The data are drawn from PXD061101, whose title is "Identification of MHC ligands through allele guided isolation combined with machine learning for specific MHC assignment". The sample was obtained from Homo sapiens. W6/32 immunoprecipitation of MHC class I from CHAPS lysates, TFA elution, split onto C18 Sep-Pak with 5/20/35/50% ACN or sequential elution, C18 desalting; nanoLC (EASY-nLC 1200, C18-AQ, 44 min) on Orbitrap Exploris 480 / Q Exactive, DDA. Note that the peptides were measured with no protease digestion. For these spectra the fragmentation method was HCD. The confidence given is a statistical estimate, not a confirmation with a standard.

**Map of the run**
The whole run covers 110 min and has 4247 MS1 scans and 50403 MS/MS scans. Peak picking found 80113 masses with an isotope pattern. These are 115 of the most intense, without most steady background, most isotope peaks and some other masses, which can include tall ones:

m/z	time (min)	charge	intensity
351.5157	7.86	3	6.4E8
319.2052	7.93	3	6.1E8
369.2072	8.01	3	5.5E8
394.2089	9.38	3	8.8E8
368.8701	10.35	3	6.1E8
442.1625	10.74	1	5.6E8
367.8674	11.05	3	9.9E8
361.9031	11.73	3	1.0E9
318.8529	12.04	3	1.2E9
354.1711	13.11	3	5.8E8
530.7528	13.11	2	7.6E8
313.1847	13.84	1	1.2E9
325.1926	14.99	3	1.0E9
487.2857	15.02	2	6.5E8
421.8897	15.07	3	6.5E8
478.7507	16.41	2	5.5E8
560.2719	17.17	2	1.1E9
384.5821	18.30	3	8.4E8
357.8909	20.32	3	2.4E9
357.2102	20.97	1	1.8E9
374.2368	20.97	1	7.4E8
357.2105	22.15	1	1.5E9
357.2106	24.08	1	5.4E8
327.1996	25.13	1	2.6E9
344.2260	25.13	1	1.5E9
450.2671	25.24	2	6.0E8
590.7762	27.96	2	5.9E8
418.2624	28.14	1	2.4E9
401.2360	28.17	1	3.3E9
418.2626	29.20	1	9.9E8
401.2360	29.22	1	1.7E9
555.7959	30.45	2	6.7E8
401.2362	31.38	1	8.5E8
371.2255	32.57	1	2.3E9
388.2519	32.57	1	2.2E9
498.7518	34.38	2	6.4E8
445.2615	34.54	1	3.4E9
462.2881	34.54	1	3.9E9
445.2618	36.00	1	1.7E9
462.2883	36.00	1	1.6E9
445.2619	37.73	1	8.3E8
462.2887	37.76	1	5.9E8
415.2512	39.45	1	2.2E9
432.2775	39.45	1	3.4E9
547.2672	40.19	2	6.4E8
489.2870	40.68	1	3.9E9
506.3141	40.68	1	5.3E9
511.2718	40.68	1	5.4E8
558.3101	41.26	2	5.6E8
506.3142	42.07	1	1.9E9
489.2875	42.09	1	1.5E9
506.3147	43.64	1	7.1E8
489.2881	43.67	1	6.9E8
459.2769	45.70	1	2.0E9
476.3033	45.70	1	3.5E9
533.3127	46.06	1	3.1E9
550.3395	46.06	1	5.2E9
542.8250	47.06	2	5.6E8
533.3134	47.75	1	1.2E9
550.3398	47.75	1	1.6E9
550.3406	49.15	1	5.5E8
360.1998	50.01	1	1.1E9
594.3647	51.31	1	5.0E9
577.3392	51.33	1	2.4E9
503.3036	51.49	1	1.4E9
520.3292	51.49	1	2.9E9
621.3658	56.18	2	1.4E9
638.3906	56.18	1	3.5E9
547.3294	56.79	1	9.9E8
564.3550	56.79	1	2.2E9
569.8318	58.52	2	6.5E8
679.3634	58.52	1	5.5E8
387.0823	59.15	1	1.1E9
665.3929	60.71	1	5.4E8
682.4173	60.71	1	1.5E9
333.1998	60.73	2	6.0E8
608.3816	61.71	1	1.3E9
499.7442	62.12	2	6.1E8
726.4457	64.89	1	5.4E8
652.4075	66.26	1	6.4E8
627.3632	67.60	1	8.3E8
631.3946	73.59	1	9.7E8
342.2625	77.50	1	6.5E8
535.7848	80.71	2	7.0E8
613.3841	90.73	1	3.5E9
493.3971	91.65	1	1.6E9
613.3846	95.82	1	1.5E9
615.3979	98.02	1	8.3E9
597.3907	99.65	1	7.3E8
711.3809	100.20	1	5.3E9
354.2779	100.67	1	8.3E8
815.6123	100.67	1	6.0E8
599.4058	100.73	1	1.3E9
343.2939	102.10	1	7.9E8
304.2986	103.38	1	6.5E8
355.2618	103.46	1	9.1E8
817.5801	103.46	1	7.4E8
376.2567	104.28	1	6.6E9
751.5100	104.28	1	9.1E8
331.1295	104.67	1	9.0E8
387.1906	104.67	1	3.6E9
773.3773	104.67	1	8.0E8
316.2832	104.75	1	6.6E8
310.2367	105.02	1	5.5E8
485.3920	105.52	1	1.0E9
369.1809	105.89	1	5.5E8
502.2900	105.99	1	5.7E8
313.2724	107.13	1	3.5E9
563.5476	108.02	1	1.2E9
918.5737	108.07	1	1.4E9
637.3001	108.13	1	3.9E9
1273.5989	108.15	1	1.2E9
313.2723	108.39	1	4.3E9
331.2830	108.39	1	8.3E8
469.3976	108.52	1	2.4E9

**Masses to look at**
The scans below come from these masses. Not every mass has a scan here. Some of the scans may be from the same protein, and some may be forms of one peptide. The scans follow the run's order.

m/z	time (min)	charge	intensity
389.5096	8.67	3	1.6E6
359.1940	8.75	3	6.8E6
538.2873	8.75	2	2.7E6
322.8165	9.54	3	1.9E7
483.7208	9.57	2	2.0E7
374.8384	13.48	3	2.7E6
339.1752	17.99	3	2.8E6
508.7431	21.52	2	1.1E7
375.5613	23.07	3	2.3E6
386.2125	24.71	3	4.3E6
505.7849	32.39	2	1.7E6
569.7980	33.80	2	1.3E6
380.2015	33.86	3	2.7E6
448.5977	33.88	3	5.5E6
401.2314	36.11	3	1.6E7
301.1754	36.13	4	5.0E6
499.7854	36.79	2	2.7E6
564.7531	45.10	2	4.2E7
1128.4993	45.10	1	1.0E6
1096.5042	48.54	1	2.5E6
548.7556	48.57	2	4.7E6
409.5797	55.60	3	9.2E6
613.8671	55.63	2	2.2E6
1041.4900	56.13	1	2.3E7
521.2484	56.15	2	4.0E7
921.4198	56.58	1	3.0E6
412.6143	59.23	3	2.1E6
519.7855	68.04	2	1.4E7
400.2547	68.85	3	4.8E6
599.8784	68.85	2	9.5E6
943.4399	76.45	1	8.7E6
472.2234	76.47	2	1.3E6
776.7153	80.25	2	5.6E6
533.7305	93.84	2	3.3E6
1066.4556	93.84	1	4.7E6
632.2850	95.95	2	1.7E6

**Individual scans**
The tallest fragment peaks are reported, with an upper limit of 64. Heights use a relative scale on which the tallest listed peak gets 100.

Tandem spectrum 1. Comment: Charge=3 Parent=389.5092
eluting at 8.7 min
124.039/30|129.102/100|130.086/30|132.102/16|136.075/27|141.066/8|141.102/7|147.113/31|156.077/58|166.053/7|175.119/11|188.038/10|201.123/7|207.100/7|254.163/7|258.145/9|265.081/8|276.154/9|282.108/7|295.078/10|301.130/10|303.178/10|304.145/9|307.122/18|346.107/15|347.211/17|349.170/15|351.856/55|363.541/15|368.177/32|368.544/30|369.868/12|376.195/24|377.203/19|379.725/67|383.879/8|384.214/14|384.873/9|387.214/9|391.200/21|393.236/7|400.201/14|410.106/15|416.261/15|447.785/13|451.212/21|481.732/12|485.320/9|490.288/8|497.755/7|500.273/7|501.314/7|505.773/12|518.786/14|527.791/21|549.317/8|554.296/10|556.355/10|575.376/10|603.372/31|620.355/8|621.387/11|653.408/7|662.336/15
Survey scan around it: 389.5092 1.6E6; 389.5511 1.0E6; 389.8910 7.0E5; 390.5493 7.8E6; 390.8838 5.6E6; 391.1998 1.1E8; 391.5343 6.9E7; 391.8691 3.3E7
Best hit: GM[Oxidation]YHGDLTEK
Confidence: confident
Assignments: {"y1-H2O": 129.10, "precursor-CH4SO 3+": 368.18, "y1": 147.11, "y1-NH3": 130.09, "Imm-Y": 136.08, "y3": 377.20, "y6": 662.34, "y7 2+": 400.20, "y8 2+": 481.73, "y2-H2O": 258.15, "y2": 276.15, "y4": 490.29, "b2-CH4SO": 141.07}

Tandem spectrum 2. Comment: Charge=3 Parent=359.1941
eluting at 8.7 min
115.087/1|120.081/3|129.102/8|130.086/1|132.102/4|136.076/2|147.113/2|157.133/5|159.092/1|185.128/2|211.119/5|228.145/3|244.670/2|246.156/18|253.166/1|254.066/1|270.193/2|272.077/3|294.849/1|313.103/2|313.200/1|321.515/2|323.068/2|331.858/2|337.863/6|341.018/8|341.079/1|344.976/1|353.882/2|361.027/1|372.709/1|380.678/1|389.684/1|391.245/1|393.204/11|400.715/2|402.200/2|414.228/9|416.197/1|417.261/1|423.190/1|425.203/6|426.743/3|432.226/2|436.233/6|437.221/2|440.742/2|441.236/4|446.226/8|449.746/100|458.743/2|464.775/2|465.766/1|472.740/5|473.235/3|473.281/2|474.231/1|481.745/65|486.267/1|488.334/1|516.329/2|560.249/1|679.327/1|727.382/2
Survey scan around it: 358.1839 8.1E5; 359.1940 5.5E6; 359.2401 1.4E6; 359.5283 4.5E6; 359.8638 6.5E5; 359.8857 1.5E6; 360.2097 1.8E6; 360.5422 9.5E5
Best hit: IAM[Oxidation]RDRNAL
Confidence: confident
Assignments: {"y8-CH4SO 2+": 449.75, "y8 2+": 481.75, "y7-CH4SO 2+": 414.23, "y7 2+": 446.23, "precursor-CH4SO 3+": 337.86, "a2": 157.13, "b8 2+": 472.74, "y1": 132.10, "y8-NH3 2+": 473.24, "b7 2+": 437.22, "y4": 473.28, "b2": 185.13, "y6-NH3": 727.38, "y6 2+": 372.71}

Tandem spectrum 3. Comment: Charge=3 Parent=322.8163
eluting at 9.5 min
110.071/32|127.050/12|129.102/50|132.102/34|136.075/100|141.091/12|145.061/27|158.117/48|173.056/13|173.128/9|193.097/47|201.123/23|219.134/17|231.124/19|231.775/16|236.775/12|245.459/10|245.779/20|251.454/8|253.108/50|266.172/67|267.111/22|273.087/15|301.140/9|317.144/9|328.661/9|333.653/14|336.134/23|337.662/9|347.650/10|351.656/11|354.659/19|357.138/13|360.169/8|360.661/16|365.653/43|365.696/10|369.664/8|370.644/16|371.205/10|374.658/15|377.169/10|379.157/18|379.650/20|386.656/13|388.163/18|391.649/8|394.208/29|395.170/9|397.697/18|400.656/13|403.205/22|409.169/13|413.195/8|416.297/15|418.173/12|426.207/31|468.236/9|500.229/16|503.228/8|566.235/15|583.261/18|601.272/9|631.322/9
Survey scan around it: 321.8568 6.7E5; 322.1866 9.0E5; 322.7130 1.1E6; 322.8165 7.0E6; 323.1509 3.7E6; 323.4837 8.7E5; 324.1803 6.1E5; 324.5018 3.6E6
Best hit: DGYKHM[Oxidation]SL
Confidence: confident
Assignments: {"Imm-Y": 136.08, "b6-H2O 2+": 365.65, "y1": 132.10, "Imm-H": 110.07, "y7 2+": 426.21, "y7-CH4SO 2+": 394.21, "a2": 145.06, "y2-H2O": 201.12, "b5-H2O": 583.26, "y6 2+": 397.70, "y2": 219.13, "internal KHM[Oxidation]S": 500.23, "b6 2+": 374.66, "b7-H2O 2+": 409.17, "b2": 173.06, "b7 2+": 418.17, "y6-CH4SO 2+": 365.70, "b5 2+": 301.14, "precursor-NH3 3+": 317.14, "b5": 601.27, "y5": 631.32, "y4": 503.23, "internal KHM[Oxidation]": 413.20}

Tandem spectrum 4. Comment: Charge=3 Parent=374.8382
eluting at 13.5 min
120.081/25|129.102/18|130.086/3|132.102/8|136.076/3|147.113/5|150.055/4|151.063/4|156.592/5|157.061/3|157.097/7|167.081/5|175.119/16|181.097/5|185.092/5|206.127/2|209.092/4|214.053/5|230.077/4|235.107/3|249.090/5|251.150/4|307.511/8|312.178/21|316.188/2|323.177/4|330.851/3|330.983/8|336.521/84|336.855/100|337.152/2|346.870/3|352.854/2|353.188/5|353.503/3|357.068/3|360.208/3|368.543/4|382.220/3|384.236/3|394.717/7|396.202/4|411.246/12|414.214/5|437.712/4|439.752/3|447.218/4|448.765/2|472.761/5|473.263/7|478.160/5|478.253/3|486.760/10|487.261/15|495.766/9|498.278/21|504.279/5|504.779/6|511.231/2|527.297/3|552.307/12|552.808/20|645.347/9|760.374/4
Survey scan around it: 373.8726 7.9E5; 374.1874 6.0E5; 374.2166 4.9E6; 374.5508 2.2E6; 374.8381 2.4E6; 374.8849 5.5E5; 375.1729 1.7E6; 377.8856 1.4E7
Best hit: TM[Oxidation]NDFSVHR
Confidence: confident
Assignments: {"Imm-F": 120.08, "y4": 498.28, "y2": 312.18, "y1": 175.12, "y3": 411.25, "y5": 645.35, "b2-CH4SO": 185.09, "y2 2+": 156.59, "b4": 478.16, "b2": 249.09, "y6": 760.37, "y7 2+": 437.71, "y5 2+": 323.18, "precursor-CH4SO 3+": 353.50, "y8 2+": 511.23, "y3 2+": 206.13}

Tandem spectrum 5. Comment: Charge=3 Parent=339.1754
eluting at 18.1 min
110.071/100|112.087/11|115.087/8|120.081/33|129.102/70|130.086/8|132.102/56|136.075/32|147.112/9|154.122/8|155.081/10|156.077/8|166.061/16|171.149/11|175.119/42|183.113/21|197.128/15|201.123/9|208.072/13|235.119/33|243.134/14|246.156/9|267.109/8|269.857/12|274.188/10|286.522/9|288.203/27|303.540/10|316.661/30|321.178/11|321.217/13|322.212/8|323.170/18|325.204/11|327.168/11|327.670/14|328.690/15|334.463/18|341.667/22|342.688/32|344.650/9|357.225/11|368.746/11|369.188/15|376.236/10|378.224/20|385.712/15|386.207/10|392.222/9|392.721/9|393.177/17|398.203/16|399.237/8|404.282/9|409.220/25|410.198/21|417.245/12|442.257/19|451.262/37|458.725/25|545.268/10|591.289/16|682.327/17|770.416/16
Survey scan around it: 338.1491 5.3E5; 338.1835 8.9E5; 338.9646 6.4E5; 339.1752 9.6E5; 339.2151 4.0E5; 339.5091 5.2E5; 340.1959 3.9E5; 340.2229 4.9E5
Best hit: VPHFHHEL
Confidence: confident
Assignments: {"Imm-H": 110.07, "y1": 132.10, "Imm-F": 120.08, "y7 2+": 458.73, "y5 2+": 341.67, "y6 2+": 410.20, "y5": 682.33, "y3": 398.20, "b2": 197.13, "b6-H2O 2+": 369.19, "y2-H2O": 243.13}

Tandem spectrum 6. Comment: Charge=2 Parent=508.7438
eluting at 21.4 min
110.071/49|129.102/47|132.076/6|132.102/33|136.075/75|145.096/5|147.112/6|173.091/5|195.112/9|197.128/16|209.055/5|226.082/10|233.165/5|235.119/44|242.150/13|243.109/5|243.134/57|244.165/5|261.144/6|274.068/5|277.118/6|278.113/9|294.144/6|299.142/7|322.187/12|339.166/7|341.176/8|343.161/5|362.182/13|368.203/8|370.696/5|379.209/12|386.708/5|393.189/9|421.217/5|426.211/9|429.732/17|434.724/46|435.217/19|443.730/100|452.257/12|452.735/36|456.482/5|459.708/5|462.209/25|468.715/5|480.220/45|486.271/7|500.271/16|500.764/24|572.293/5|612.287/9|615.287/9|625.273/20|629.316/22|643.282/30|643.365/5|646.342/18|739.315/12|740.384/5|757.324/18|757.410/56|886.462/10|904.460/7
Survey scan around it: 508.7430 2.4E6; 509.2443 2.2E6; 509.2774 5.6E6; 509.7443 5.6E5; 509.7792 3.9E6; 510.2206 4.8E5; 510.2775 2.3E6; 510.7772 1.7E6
Best hit: HPSASYNQL
Confidence: confident
Assignments: {"Imm-Y": 136.08, "y2-NH3": 243.13, "Imm-H": 110.07, "b5": 480.22, "b2": 235.12, "y1": 132.10, "b6": 643.28, "b5-H2O": 462.21, "b6-H2O": 625.27, "b7": 757.32, "y2-H2O": 242.15, "b7-H2O": 739.32, "b4": 393.19, "a6": 615.29, "internal PSAS": 343.16}

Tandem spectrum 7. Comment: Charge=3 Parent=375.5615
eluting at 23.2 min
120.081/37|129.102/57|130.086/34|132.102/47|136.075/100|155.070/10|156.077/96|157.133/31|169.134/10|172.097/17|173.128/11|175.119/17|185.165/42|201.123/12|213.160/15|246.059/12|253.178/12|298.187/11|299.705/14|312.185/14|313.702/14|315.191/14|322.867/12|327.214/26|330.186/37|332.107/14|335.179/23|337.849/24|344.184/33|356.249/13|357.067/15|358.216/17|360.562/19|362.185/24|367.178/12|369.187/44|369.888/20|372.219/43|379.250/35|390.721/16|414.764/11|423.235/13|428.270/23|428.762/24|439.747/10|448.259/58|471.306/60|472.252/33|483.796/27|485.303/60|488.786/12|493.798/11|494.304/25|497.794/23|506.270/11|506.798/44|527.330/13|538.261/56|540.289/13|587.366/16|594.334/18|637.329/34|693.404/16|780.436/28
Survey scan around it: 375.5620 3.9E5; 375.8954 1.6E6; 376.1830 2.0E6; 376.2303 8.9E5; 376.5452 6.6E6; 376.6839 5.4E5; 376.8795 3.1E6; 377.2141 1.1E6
Best hit: RVAPYRILH
Confidence: probable
Assignments: {"Imm-Y": 136.08, "y1": 156.08, "b8 2+": 485.30, "b6 2+": 372.22, "b2-NH3 2+": 120.08, "b3": 327.21, "b7 2+": 428.76, "precursor-NH3 3+": 369.89}

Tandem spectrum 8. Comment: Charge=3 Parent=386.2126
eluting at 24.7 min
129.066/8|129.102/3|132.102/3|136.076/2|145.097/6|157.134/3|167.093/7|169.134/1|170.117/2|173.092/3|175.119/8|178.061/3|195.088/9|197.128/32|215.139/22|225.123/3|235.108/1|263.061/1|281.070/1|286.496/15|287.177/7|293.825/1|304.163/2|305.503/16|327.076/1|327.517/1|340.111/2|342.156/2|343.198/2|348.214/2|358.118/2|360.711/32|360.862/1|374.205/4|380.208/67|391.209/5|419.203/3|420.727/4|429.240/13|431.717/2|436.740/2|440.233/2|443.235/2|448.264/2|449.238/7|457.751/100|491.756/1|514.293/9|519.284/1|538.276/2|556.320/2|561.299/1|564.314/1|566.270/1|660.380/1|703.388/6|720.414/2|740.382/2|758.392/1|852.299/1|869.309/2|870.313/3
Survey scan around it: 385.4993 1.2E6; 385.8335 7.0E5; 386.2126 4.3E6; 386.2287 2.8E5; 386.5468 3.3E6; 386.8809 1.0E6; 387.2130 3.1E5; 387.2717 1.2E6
Best hit: EIGHFLRER
Confidence: confident
Assignments: {"y7 2+": 457.75, "precursor-H2O 3+": 380.21, "y5 2+": 360.71, "a2": 215.14, "y7 3+": 305.50, "y6 3+": 286.50, "y6 2+": 429.24, "internal GH": 195.09, "y8 2+": 514.29, "y1": 175.12, "y4 2+": 287.18, "y7-NH3 2+": 449.24, "internal GH-CO": 167.09, "y5-NH3": 703.39, "y6-NH3 2+": 420.73, "b4-H2O": 419.20, "b2-H2O": 225.12, "y5": 720.41, "y4-NH3": 556.32, "y3-NH3": 443.24, "y2": 304.16, "y8 3+": 343.20, "internal GHF": 342.16, "b8 2+": 491.76, "b5-H2O": 566.27}

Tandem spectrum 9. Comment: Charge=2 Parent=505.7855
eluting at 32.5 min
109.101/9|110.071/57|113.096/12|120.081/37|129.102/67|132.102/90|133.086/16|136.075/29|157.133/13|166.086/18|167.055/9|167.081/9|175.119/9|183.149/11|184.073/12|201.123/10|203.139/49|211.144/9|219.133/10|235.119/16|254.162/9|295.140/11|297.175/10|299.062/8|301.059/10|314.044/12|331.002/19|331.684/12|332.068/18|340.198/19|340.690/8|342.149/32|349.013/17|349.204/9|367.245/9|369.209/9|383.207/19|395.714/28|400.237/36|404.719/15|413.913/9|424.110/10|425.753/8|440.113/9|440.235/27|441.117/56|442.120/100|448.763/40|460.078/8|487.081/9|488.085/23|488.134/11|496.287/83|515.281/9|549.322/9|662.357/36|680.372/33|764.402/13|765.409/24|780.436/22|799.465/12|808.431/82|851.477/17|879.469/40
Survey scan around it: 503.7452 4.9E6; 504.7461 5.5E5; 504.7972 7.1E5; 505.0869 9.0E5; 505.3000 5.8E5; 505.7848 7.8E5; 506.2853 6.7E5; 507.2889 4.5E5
Best hit: RPLEPSQAL
Confidence: confident
Assignments: {"y1": 132.10, "b4": 496.29, "b7": 808.43, "y2": 203.14, "b8": 879.47, "b6-H2O": 662.36, "b6": 680.37, "b7-H2O 2+": 395.71, "b8 2+": 440.24, "a7": 780.44, "a8": 851.48, "b7 2+": 404.72, "b6-H2O 2+": 331.68, "b5 2+": 297.18, "y5": 515.28, "b3": 367.25, "b2": 254.16, "b6 2+": 340.69}

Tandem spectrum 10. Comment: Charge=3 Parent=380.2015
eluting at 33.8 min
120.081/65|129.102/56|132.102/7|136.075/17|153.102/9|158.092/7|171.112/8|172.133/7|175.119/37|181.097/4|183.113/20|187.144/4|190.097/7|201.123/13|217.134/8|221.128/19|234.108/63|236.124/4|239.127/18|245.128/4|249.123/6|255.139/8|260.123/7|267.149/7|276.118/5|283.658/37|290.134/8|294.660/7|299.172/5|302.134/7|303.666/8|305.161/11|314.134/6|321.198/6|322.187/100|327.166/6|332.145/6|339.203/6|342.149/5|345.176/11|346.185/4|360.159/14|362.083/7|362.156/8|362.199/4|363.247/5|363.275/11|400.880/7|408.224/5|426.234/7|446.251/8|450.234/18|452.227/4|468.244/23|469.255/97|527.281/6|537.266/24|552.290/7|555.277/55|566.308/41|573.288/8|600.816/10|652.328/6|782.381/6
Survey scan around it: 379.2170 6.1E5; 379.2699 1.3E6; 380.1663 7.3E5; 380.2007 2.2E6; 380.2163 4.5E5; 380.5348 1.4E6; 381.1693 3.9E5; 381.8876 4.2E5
Best hit: EVKESPFFR
Confidence: confident
Assignments: {"y2": 322.19, "y3": 469.26, "Imm-F": 120.08, "b5-H2O": 555.28, "y4": 566.31, "y1": 175.12, "y4 2+": 283.66, "b4-H2O": 468.24, "a2": 201.12, "y2-NH3": 305.16, "internal KES": 345.18, "b5": 573.29, "internal PF-CO": 217.13, "y1-NH3": 158.09, "b6-H2O": 652.33, "y6": 782.38, "internal ESP": 314.13, "internal KES-H2O": 327.17, "b3-H2O": 339.20, "y3-NH3": 452.23, "internal PF": 245.13}

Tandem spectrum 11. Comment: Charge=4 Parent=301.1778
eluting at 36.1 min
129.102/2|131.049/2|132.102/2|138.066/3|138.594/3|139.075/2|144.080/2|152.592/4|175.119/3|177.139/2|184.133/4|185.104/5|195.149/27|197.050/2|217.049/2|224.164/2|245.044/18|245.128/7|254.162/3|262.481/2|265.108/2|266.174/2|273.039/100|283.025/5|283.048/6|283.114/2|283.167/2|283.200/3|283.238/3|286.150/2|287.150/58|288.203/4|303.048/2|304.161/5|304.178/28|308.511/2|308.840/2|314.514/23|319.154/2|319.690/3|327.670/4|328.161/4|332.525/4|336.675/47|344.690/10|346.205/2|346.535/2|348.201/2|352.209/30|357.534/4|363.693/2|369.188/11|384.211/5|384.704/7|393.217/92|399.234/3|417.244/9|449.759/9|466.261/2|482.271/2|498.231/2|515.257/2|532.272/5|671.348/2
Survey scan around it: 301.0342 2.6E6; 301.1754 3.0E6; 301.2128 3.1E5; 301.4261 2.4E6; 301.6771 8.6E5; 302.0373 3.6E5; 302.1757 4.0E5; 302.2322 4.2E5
Best hit: FRLPRDERL
Confidence: probable
Assignments: {"y6 2+": 393.22, "b2-NH3": 287.15, "y8 3+": 352.21, "b2": 304.18, "internal PRD": 369.19, "y5 2+": 344.69, "y3": 417.24, "y7 2+": 449.76, "y4": 532.27, "y6-H2O 2+": 384.21, "b2 2+": 152.59, "y2": 288.20, "b8 3+": 357.53, "internal PR": 254.16, "y3-H2O": 399.23, "internal LPRD": 482.27, "b2-NH3 2+": 144.08, "y5-NH3": 671.35, "y1": 132.10, "internal PRDE": 498.23, "internal ER": 286.15}

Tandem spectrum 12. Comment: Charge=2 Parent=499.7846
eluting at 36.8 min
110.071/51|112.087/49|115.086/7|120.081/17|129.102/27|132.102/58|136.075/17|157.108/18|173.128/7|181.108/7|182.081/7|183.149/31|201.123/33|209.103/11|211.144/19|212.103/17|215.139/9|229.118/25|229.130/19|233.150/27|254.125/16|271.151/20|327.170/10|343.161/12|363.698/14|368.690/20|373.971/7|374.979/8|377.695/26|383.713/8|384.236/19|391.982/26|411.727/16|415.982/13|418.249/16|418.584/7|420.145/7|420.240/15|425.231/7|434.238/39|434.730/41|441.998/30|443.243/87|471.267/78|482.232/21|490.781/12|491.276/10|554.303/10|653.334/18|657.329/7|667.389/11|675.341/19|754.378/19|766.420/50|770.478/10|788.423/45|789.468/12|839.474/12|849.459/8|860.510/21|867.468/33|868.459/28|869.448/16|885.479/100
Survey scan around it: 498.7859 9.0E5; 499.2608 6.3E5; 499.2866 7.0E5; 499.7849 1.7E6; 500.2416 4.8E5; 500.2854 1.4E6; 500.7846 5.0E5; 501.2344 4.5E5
Best hit: LPIRDGNTL
Confidence: confident
Assignments: {"y8": 885.48, "y8 2+": 443.24, "y1": 132.10, "b7": 766.42, "Imm-R-NH3": 112.09, "y7": 788.42, "y8-NH3 2+": 434.73, "b8 2+": 434.24, "b8": 867.47, "a2": 183.15, "y8-NH3": 868.46, "y2": 233.15, "y6": 675.34, "b2": 211.14, "internal PIRDGN": 653.33, "precursor-H2O 2+": 490.78, "a8": 839.47, "precursor-NH3 2+": 491.28, "y2-H2O": 215.14, "b7 2+": 383.71, "b8-H2O": 849.46, "b8-H2O 2+": 425.23, "y6-H2O": 657.33}

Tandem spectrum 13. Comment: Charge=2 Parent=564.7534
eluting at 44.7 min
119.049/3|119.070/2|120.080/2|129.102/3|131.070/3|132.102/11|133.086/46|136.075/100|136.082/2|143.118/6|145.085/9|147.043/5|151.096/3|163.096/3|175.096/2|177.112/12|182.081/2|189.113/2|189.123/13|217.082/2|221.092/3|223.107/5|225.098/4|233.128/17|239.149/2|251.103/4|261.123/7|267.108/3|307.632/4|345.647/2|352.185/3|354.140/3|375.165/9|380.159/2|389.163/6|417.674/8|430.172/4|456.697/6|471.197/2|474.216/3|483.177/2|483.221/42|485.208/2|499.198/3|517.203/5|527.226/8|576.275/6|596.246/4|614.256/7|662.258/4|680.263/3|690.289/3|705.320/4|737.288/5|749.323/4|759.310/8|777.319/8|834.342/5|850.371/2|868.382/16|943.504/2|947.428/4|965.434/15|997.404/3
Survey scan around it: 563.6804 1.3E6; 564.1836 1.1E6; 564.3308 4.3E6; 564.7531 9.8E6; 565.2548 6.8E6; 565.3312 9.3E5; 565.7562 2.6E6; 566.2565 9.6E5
Best hit: YPYEHSYGL
Confidence: confident
Assignments: {"Imm-Y": 136.08, "y8 2+": 483.22, "a2": 233.13, "y7": 868.38, "y8": 965.43, "y2": 189.12, "y1": 132.10, "b6": 777.32, "internal PYEH": 527.23, "b6-H2O": 759.31, "b2": 261.12, "internal PYEHS": 614.26, "y5": 576.28, "b6 2+": 389.16, "internal YEHS": 517.20, "internal SY-CO": 223.11, "y6": 705.32, "internal YEH": 430.17, "internal HS": 225.10, "a6": 749.32, "internal SY": 251.10, "y8-H2O": 947.43, "y8-H2O 2+": 474.22, "internal EH": 267.11, "internal YG": 221.09, "b8": 997.40, "y3": 352.19, "internal EHS": 354.14, "b5": 690.29, "b6-H2O 2+": 380.16, "y7-H2O": 850.37, "b5 2+": 345.65}

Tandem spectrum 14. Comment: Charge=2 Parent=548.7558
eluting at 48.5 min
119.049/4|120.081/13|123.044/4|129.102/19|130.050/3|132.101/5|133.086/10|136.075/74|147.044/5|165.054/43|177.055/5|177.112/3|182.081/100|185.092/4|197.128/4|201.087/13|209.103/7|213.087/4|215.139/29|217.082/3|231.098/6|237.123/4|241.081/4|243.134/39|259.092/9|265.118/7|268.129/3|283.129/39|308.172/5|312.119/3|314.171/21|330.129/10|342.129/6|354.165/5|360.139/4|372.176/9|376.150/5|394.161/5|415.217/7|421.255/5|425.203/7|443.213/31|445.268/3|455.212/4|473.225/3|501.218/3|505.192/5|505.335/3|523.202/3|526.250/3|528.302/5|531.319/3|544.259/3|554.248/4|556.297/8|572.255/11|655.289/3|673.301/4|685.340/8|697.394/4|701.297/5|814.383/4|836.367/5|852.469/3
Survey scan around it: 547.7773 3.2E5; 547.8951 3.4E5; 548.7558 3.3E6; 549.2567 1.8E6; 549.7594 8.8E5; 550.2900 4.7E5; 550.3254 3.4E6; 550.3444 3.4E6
Best hit: LEAEIEETY
Confidence: confident
Assignments: {"y1": 182.08, "Imm-Y": 136.08, "y2": 283.13, "b2": 243.13, "b4": 443.21, "a2": 215.14, "b3": 314.17, "internal EA": 201.09, "internal EAE": 330.13, "internal EIE": 372.18, "internal EE": 259.09, "b6": 685.34, "b5": 556.30, "y2-H2O": 265.12, "b4-H2O": 425.20, "a4": 415.22, "internal EET-H2O": 342.13, "internal ET": 231.10, "a5": 528.30, "y7-H2O": 836.37, "internal EIE-H2O": 354.17, "y3-H2O": 394.16, "b7": 814.38, "internal ET-H2O": 213.09, "internal EE-H2O": 241.08, "internal EET": 360.14, "y4-H2O": 523.20, "internal EAE-H2O": 312.12, "internal IEET": 473.23, "internal EIEE": 501.22}

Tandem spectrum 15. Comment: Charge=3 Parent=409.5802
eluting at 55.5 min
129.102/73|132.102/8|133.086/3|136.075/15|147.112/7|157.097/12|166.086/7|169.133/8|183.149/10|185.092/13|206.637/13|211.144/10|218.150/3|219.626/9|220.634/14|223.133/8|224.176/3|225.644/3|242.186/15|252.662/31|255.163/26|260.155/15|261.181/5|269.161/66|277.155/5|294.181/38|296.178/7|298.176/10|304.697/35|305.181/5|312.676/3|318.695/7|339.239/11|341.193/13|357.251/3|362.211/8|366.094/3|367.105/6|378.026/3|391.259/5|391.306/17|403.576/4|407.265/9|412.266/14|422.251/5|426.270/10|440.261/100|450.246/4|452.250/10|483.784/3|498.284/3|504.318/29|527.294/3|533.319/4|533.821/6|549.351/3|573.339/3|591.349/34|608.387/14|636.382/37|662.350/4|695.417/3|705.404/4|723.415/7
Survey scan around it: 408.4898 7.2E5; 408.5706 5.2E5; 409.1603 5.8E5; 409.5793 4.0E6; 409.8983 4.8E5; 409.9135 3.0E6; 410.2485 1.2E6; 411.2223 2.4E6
Best hit: SPRVPVIFVVN
Confidence: probable
Assignments: {"b4": 440.26, "b5 2+": 269.16, "b6": 636.38, "y5": 591.35, "b5-H2O 2+": 260.16, "a6": 608.39, "a4": 412.27, "b4 2+": 220.63, "b3": 341.19, "b2": 185.09, "a2": 157.10, "b6 2+": 318.70, "b4-H2O": 422.25, "precursor-H2O 3+": 403.58, "internal PRVPV": 549.35}

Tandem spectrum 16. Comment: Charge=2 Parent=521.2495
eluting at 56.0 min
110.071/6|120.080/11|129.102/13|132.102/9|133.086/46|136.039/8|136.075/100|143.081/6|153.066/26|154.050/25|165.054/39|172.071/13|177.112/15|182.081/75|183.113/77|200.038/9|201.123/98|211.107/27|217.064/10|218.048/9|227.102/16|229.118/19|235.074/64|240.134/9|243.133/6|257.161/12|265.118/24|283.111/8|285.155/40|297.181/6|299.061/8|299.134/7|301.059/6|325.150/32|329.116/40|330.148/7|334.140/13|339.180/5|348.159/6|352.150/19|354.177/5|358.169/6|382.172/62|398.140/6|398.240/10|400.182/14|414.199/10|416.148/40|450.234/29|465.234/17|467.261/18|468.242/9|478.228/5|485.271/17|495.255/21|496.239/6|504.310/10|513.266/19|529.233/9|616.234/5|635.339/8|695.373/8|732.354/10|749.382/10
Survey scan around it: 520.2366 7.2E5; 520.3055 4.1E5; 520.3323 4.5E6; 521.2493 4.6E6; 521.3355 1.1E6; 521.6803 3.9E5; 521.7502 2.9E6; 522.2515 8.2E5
Best hit: EVNGLISM[Oxidation]Y
Confidence: confident
Assignments: {"Imm-Y": 136.08, "a2": 201.12, "y1": 182.08, "internal SM[Oxidation]": 235.07, "b4-H2O": 382.17, "internal NGL": 285.16, "y3": 416.15, "y2": 329.12, "b3-H2O": 325.15, "b2-H2O": 211.11, "y2-CH4SO": 265.12, "b5-H2O": 495.26, "y3-CH4SO": 352.15, "b2": 229.12, "b5": 513.27, "y4-CH4SO": 465.23, "a5": 485.27, "b4": 400.18, "internal NG": 172.07, "y7-CH4SO": 749.38, "internal NGLI": 398.24, "internal SM[Oxidation]-H2O": 217.06, "y4": 529.23, "y6-CH4SO": 635.34, "b7-H2O": 695.37, "internal ISM[Oxidation]-H2O": 330.15, "internal ISM[Oxidation]": 348.16, "b5-NH3": 496.24, "y3-H2O": 398.14}

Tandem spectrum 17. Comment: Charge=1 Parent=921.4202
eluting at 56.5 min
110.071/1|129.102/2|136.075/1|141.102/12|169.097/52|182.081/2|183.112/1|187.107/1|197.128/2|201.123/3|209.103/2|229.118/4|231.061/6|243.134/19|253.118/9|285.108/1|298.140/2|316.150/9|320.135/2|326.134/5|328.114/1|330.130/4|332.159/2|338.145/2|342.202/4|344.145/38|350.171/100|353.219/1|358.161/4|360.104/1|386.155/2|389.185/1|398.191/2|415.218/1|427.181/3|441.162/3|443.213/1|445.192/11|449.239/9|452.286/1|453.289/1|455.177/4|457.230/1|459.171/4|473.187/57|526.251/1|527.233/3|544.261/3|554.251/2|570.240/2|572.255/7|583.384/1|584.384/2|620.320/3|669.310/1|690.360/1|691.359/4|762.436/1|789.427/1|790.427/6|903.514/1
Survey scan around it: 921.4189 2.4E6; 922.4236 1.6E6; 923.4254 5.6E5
Best hit: DDLEVPAY
Confidence: confident
Assignments: {"y3": 350.17, "b4": 473.19, "internal PA": 169.10, "b3": 344.15, "internal LE": 243.13, "internal PA-CO": 141.10, "a4": 445.19, "a3": 316.15, "y2": 253.12, "y4": 449.24, "b5": 572.26, "b2": 231.06, "internal LEV": 342.20, "b4-H2O": 455.18, "internal DLE": 358.16, "internal DL": 229.12, "y6": 691.36, "a5": 544.26, "internal DL-CO": 201.12, "y1": 182.08, "internal VP": 197.13, "y3-H2O": 332.16, "Imm-Y": 136.08, "internal DLEV": 457.23, "b6": 669.31}

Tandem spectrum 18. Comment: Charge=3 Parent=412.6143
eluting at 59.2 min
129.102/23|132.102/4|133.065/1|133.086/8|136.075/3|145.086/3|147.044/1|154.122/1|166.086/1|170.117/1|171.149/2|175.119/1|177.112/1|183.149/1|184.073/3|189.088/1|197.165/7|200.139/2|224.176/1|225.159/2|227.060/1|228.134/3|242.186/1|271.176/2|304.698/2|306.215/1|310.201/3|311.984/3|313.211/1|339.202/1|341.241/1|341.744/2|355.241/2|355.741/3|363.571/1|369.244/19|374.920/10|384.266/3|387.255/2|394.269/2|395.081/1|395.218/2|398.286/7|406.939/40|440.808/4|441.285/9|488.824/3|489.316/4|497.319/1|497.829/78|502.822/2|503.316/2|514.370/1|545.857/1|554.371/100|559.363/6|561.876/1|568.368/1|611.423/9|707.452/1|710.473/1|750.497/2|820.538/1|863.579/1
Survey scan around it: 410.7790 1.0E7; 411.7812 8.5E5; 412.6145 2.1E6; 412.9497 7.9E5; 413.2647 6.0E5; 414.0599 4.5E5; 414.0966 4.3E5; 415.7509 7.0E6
Best hit: KLNIRPLLRL
Confidence: confident
Assignments: {"y9 2+": 554.37, "y8 2+": 497.83, "precursor-NH3 3+": 406.94, "y5": 611.42, "y8-NH3 2+": 489.32, "y7 2+": 440.81, "y1": 132.10, "internal LN": 228.13, "y6 2+": 384.27, "y6-NH3": 750.50, "b5-NH3 2+": 304.70, "internal LN-CO": 200.14, "b2-NH3": 225.16, "y2-NH3": 271.18, "internal LNIR": 497.32, "b5 2+": 313.21, "y9-NH3 2+": 545.86, "b2-H2O": 224.18, "y5 2+": 306.22, "y7-NH3": 863.58, "b2": 242.19, "b3-NH3": 339.20, "y4": 514.37}

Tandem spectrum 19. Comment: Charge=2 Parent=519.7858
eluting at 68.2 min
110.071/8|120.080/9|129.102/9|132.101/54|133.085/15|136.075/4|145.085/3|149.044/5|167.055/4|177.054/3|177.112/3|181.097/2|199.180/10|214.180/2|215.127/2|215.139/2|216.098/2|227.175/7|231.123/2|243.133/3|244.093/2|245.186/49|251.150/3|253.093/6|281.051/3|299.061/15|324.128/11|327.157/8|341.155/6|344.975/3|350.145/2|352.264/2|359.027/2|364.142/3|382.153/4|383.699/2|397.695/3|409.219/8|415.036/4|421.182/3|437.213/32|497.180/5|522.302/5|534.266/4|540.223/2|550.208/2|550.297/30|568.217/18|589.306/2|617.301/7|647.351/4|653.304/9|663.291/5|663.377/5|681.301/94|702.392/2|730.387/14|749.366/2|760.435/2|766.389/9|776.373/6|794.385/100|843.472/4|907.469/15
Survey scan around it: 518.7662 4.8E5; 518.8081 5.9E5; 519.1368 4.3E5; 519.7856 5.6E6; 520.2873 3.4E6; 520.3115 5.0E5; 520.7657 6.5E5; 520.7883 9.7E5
Best hit: M[Oxidation]PHDAIILL
Confidence: confident
Assignments: {"b7": 794.39, "b6": 681.30, "y1": 132.10, "y2": 245.19, "internal HDAI": 437.21, "b5": 568.22, "b8": 907.47, "b7-CH4SO": 730.39, "internal HDA": 324.13, "a7": 766.39, "a6": 653.30, "Imm-H": 110.07, "y2-H2O": 227.18, "b6-CH4SO": 617.30, "b7-H2O": 776.37, "b6 2+": 341.16, "internal HD": 253.09, "b6-H2O": 663.29, "b4": 497.18, "b8-CH4SO": 843.47, "internal PHDAI": 534.27, "internal PHDAII": 647.35, "b3": 382.15, "internal PHDA": 421.18, "b7 2+": 397.70, "b3-H2O": 364.14, "b5-H2O": 550.21, "a5": 540.22, "internal PHD": 350.15, "b2-CH4SO": 181.10}

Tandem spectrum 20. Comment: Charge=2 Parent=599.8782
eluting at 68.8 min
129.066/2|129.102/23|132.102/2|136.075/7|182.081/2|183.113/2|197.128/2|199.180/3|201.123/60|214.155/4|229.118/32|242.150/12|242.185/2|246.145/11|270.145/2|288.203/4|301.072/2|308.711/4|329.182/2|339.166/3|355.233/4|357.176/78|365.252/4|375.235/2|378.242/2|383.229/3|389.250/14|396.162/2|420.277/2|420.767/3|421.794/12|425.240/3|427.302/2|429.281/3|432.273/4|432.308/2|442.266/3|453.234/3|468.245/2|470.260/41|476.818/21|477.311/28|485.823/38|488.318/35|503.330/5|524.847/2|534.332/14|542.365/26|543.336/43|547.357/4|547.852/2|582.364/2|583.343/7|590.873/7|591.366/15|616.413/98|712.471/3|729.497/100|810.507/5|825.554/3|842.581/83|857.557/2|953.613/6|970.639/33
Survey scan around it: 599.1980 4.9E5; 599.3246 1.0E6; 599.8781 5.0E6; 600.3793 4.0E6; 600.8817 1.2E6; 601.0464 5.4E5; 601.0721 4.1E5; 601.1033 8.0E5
Best hit: DLQLIKVTRL
Confidence: confident
Assignments: {"y6": 729.50, "y5": 616.41, "y7": 842.58, "b3": 357.18, "a2": 201.12, "b4": 470.26, "y8 2+": 485.82, "y4": 488.32, "y8": 970.64, "b2": 229.12, "y8-NH3 2+": 477.31, "y9 2+": 542.37, "y8-H2O 2+": 476.82, "precursor-NH3 2+": 591.37, "y3": 389.25, "b9 2+": 534.33, "internal LQ": 242.15, "y7 2+": 421.79, "b5": 583.34, "precursor-H2O 2+": 590.87, "y8-NH3": 953.61, "b7": 810.51, "internal LQ-CO": 214.16, "internal LQL": 355.23, "y2": 288.20, "y6 2+": 365.25, "y5 2+": 308.71, "b3-H2O": 339.17, "y6-NH3": 712.47, "b4-NH3": 453.23, "y7-NH3": 825.55, "a4": 442.27, "internal IK": 242.19, "y1": 132.10, "a3": 329.18}

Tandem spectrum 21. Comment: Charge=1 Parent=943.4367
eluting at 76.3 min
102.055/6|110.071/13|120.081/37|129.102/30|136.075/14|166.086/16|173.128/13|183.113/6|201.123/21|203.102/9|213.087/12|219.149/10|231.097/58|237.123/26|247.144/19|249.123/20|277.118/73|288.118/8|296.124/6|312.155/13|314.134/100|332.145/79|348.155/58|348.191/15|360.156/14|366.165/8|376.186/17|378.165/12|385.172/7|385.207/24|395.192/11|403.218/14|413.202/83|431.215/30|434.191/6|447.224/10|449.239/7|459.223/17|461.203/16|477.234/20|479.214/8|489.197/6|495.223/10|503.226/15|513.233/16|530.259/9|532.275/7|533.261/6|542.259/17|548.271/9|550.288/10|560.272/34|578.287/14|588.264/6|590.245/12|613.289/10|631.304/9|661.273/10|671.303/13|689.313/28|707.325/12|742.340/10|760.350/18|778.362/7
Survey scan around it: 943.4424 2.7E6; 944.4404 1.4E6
Best hit: TETVFEAF
Confidence: confident
Assignments: {"b4-H2O": 413.20, "b3": 332.15, "y3-H2O": 348.16, "b2": 231.10, "Imm-F": 120.08, "b5-H2O": 560.27, "b4": 431.22, "b6-H2O": 689.31, "y2": 237.12, "internal ETVF": 477.23, "b7-H2O": 760.35, "internal VFE": 376.19, "y4": 513.23, "y1": 166.09, "internal TVF": 348.19, "b5": 578.29, "a4": 403.22, "b6": 707.33, "internal VFEA": 447.22, "a5": 550.29, "y4-H2O": 495.22, "a2": 203.10, "y3": 366.17, "b7": 778.36, "Imm-E": 102.06}

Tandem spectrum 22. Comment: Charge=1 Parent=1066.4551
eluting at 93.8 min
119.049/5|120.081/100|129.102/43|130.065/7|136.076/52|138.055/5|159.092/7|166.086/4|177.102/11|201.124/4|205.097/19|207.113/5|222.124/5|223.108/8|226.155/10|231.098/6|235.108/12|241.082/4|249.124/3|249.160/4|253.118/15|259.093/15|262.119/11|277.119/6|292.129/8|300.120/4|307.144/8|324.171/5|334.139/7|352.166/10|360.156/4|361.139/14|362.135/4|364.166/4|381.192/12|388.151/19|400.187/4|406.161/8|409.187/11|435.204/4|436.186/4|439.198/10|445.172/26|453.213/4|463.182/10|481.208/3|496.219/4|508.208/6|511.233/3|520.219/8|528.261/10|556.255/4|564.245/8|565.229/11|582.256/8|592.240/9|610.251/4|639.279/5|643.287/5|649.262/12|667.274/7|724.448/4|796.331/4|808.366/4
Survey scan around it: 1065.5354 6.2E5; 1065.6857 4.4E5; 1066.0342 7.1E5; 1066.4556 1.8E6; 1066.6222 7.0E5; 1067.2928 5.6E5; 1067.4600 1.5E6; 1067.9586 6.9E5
Best hit: EEFGFGFSF
Confidence: confident
Assignments: {"Imm-F": 120.08, "b4-H2O": 445.17, "y2": 253.12, "b2": 259.09, "b6-H2O": 649.26, "y2-H2O": 235.11, "internal GFG": 262.12, "internal FGFG": 409.19, "b4": 463.18, "y4-H2O": 439.20, "internal FGF": 352.17, "b5-H2O": 592.24, "internal GFS": 292.13, "b3": 406.16, "a5": 582.26, "internal EFG": 334.14, "b6": 667.27, "a2": 231.10, "y6-H2O": 643.29, "a6": 639.28, "b7-H2O": 796.33, "b5": 610.25, "y7": 808.37, "y1": 166.09, "y3": 400.19, "internal EFGF": 481.21}

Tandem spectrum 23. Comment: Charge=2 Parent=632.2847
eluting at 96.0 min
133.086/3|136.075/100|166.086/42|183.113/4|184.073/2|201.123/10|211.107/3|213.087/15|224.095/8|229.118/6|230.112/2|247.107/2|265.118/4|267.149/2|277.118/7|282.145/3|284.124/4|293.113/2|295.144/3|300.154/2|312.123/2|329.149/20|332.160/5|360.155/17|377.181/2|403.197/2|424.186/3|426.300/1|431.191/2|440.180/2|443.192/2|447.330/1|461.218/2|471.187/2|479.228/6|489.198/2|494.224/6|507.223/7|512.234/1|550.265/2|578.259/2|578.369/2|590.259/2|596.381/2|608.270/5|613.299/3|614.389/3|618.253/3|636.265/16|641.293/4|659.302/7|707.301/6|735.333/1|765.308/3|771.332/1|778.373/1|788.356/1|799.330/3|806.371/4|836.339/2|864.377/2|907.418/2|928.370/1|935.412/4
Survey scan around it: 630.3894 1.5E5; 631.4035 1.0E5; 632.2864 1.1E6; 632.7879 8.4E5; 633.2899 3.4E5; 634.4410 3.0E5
Best hit: EVAPDFFEYF
Confidence: confident
Assignments: {"Imm-Y": 136.08, "y1": 166.09, "y2": 329.15, "internal PDF": 360.16, "internal PDFFE": 636.27, "internal PD": 213.09, "a2": 201.12, "internal FE": 277.12, "b6": 659.30, "internal PDFF": 507.22, "b5-H2O": 494.22, "b2": 229.12, "internal APD": 284.12, "b7": 806.37, "internal EY-CO": 265.12, "b8": 935.41, "b6-H2O": 641.29, "b3-H2O": 282.15, "internal FFE": 424.19, "internal FF": 295.14, "internal PDFFEY": 799.33, "b2-H2O": 211.11, "internal APDF": 431.19, "internal FF-CO": 267.15, "b3": 300.15, "y3-H2O": 440.18, "internal EY": 293.11, "a8": 907.42, "b5": 512.23, "a7": 778.37, "b7-H2O": 788.36}

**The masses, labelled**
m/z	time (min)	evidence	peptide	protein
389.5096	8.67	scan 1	GM[Oxidation]YHGDLTEK	TBC1D9B
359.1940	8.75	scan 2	IAM[Oxidation]RDRNAL	HELLS
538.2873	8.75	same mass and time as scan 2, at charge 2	IAM[Oxidation]RDRNAL	HELLS
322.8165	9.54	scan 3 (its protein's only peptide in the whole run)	DGYKHM[Oxidation]SL	GLA (rests on one peptide)
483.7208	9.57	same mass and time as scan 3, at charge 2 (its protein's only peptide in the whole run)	DGYKHM[Oxidation]SL	GLA (rests on one peptide)
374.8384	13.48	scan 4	TM[Oxidation]NDFSVHR	GRK2
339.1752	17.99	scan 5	VPHFHHEL	PDCD4
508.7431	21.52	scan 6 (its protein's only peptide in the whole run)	HPSASYNQL	JMJD1C (rests on one peptide)
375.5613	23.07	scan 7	RVAPYRILH	TBC1D9B
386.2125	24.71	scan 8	EIGHFLRER	NAP1L1
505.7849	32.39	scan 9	RPLEPSQAL	FAT4
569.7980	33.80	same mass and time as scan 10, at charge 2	EVKESPFFR	GRK2
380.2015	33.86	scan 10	EVKESPFFR	GRK2
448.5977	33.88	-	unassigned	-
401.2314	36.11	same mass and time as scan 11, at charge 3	FRLPRDERL	TBC1D9B
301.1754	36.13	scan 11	FRLPRDERL	TBC1D9B
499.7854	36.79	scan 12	LPIRDGNTL	FAT4
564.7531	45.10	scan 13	YPYEHSYGL	ATL2
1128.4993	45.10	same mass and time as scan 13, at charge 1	YPYEHSYGL	ATL2
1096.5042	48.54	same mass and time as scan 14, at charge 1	LEAEIEETY	ATL2
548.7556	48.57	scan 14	LEAEIEETY	ATL2
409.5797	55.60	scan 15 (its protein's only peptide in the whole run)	SPRVPVIFVVN	COLQ (rests on one peptide)
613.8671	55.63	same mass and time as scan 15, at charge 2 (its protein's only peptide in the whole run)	SPRVPVIFVVN	COLQ (rests on one peptide)
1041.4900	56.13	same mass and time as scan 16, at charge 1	EVNGLISM[Oxidation]Y	EFTUD2
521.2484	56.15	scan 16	EVNGLISM[Oxidation]Y	EFTUD2
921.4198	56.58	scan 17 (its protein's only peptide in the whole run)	DDLEVPAY	CDC45 (rests on one peptide)
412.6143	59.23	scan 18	KLNIRPLLRL	EFTUD2
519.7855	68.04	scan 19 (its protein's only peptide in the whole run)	M[Oxidation]PHDAIILL	TMEM260 (rests on one peptide)
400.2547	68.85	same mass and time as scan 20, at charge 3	DLQLIKVTRL	CNNM3
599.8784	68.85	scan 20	DLQLIKVTRL	CNNM3
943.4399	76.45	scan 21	TETVFEAF	TP53RK
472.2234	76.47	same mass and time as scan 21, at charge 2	TETVFEAF	TP53RK
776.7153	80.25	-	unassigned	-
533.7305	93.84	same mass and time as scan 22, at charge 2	EEFGFGFSF	HAX1
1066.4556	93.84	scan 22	EEFGFGFSF	HAX1
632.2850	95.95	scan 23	EVAPDFFEYF	MGAT1

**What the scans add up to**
- Scans 1, 7 and 11: 3 peptides of TBC1 domain family member 9B (TBC1D9B, Q66K14). These scans cover residues 55-63, 294-302 and 910-919 of its 1250 residues.
- Scans 4 and 10: 2 peptides of Beta-adrenergic receptor kinase 1 (GRK2, P25098). These scans cover residues 187-195 and 446-454 of its 689 residues.
- Scans 9 and 12: 2 peptides of Protocadherin Fat 4 (FAT4, Q6V0I7). These scans cover residues 4142-4150 and 4723-4731 of its 4981 residues.
- Scans 13 and 14: 2 peptides of Atlastin-2 (ATL2, Q8NHH9). These scans cover residues 248-256 and 448-456 of its 583 residues.
- Scans 16 and 18: 2 peptides of 116 kDa U5 small nuclear ribonucleoprotein component (EFTUD2, Q15029). These scans cover residues 284-292 and 409-418 of its 972 residues.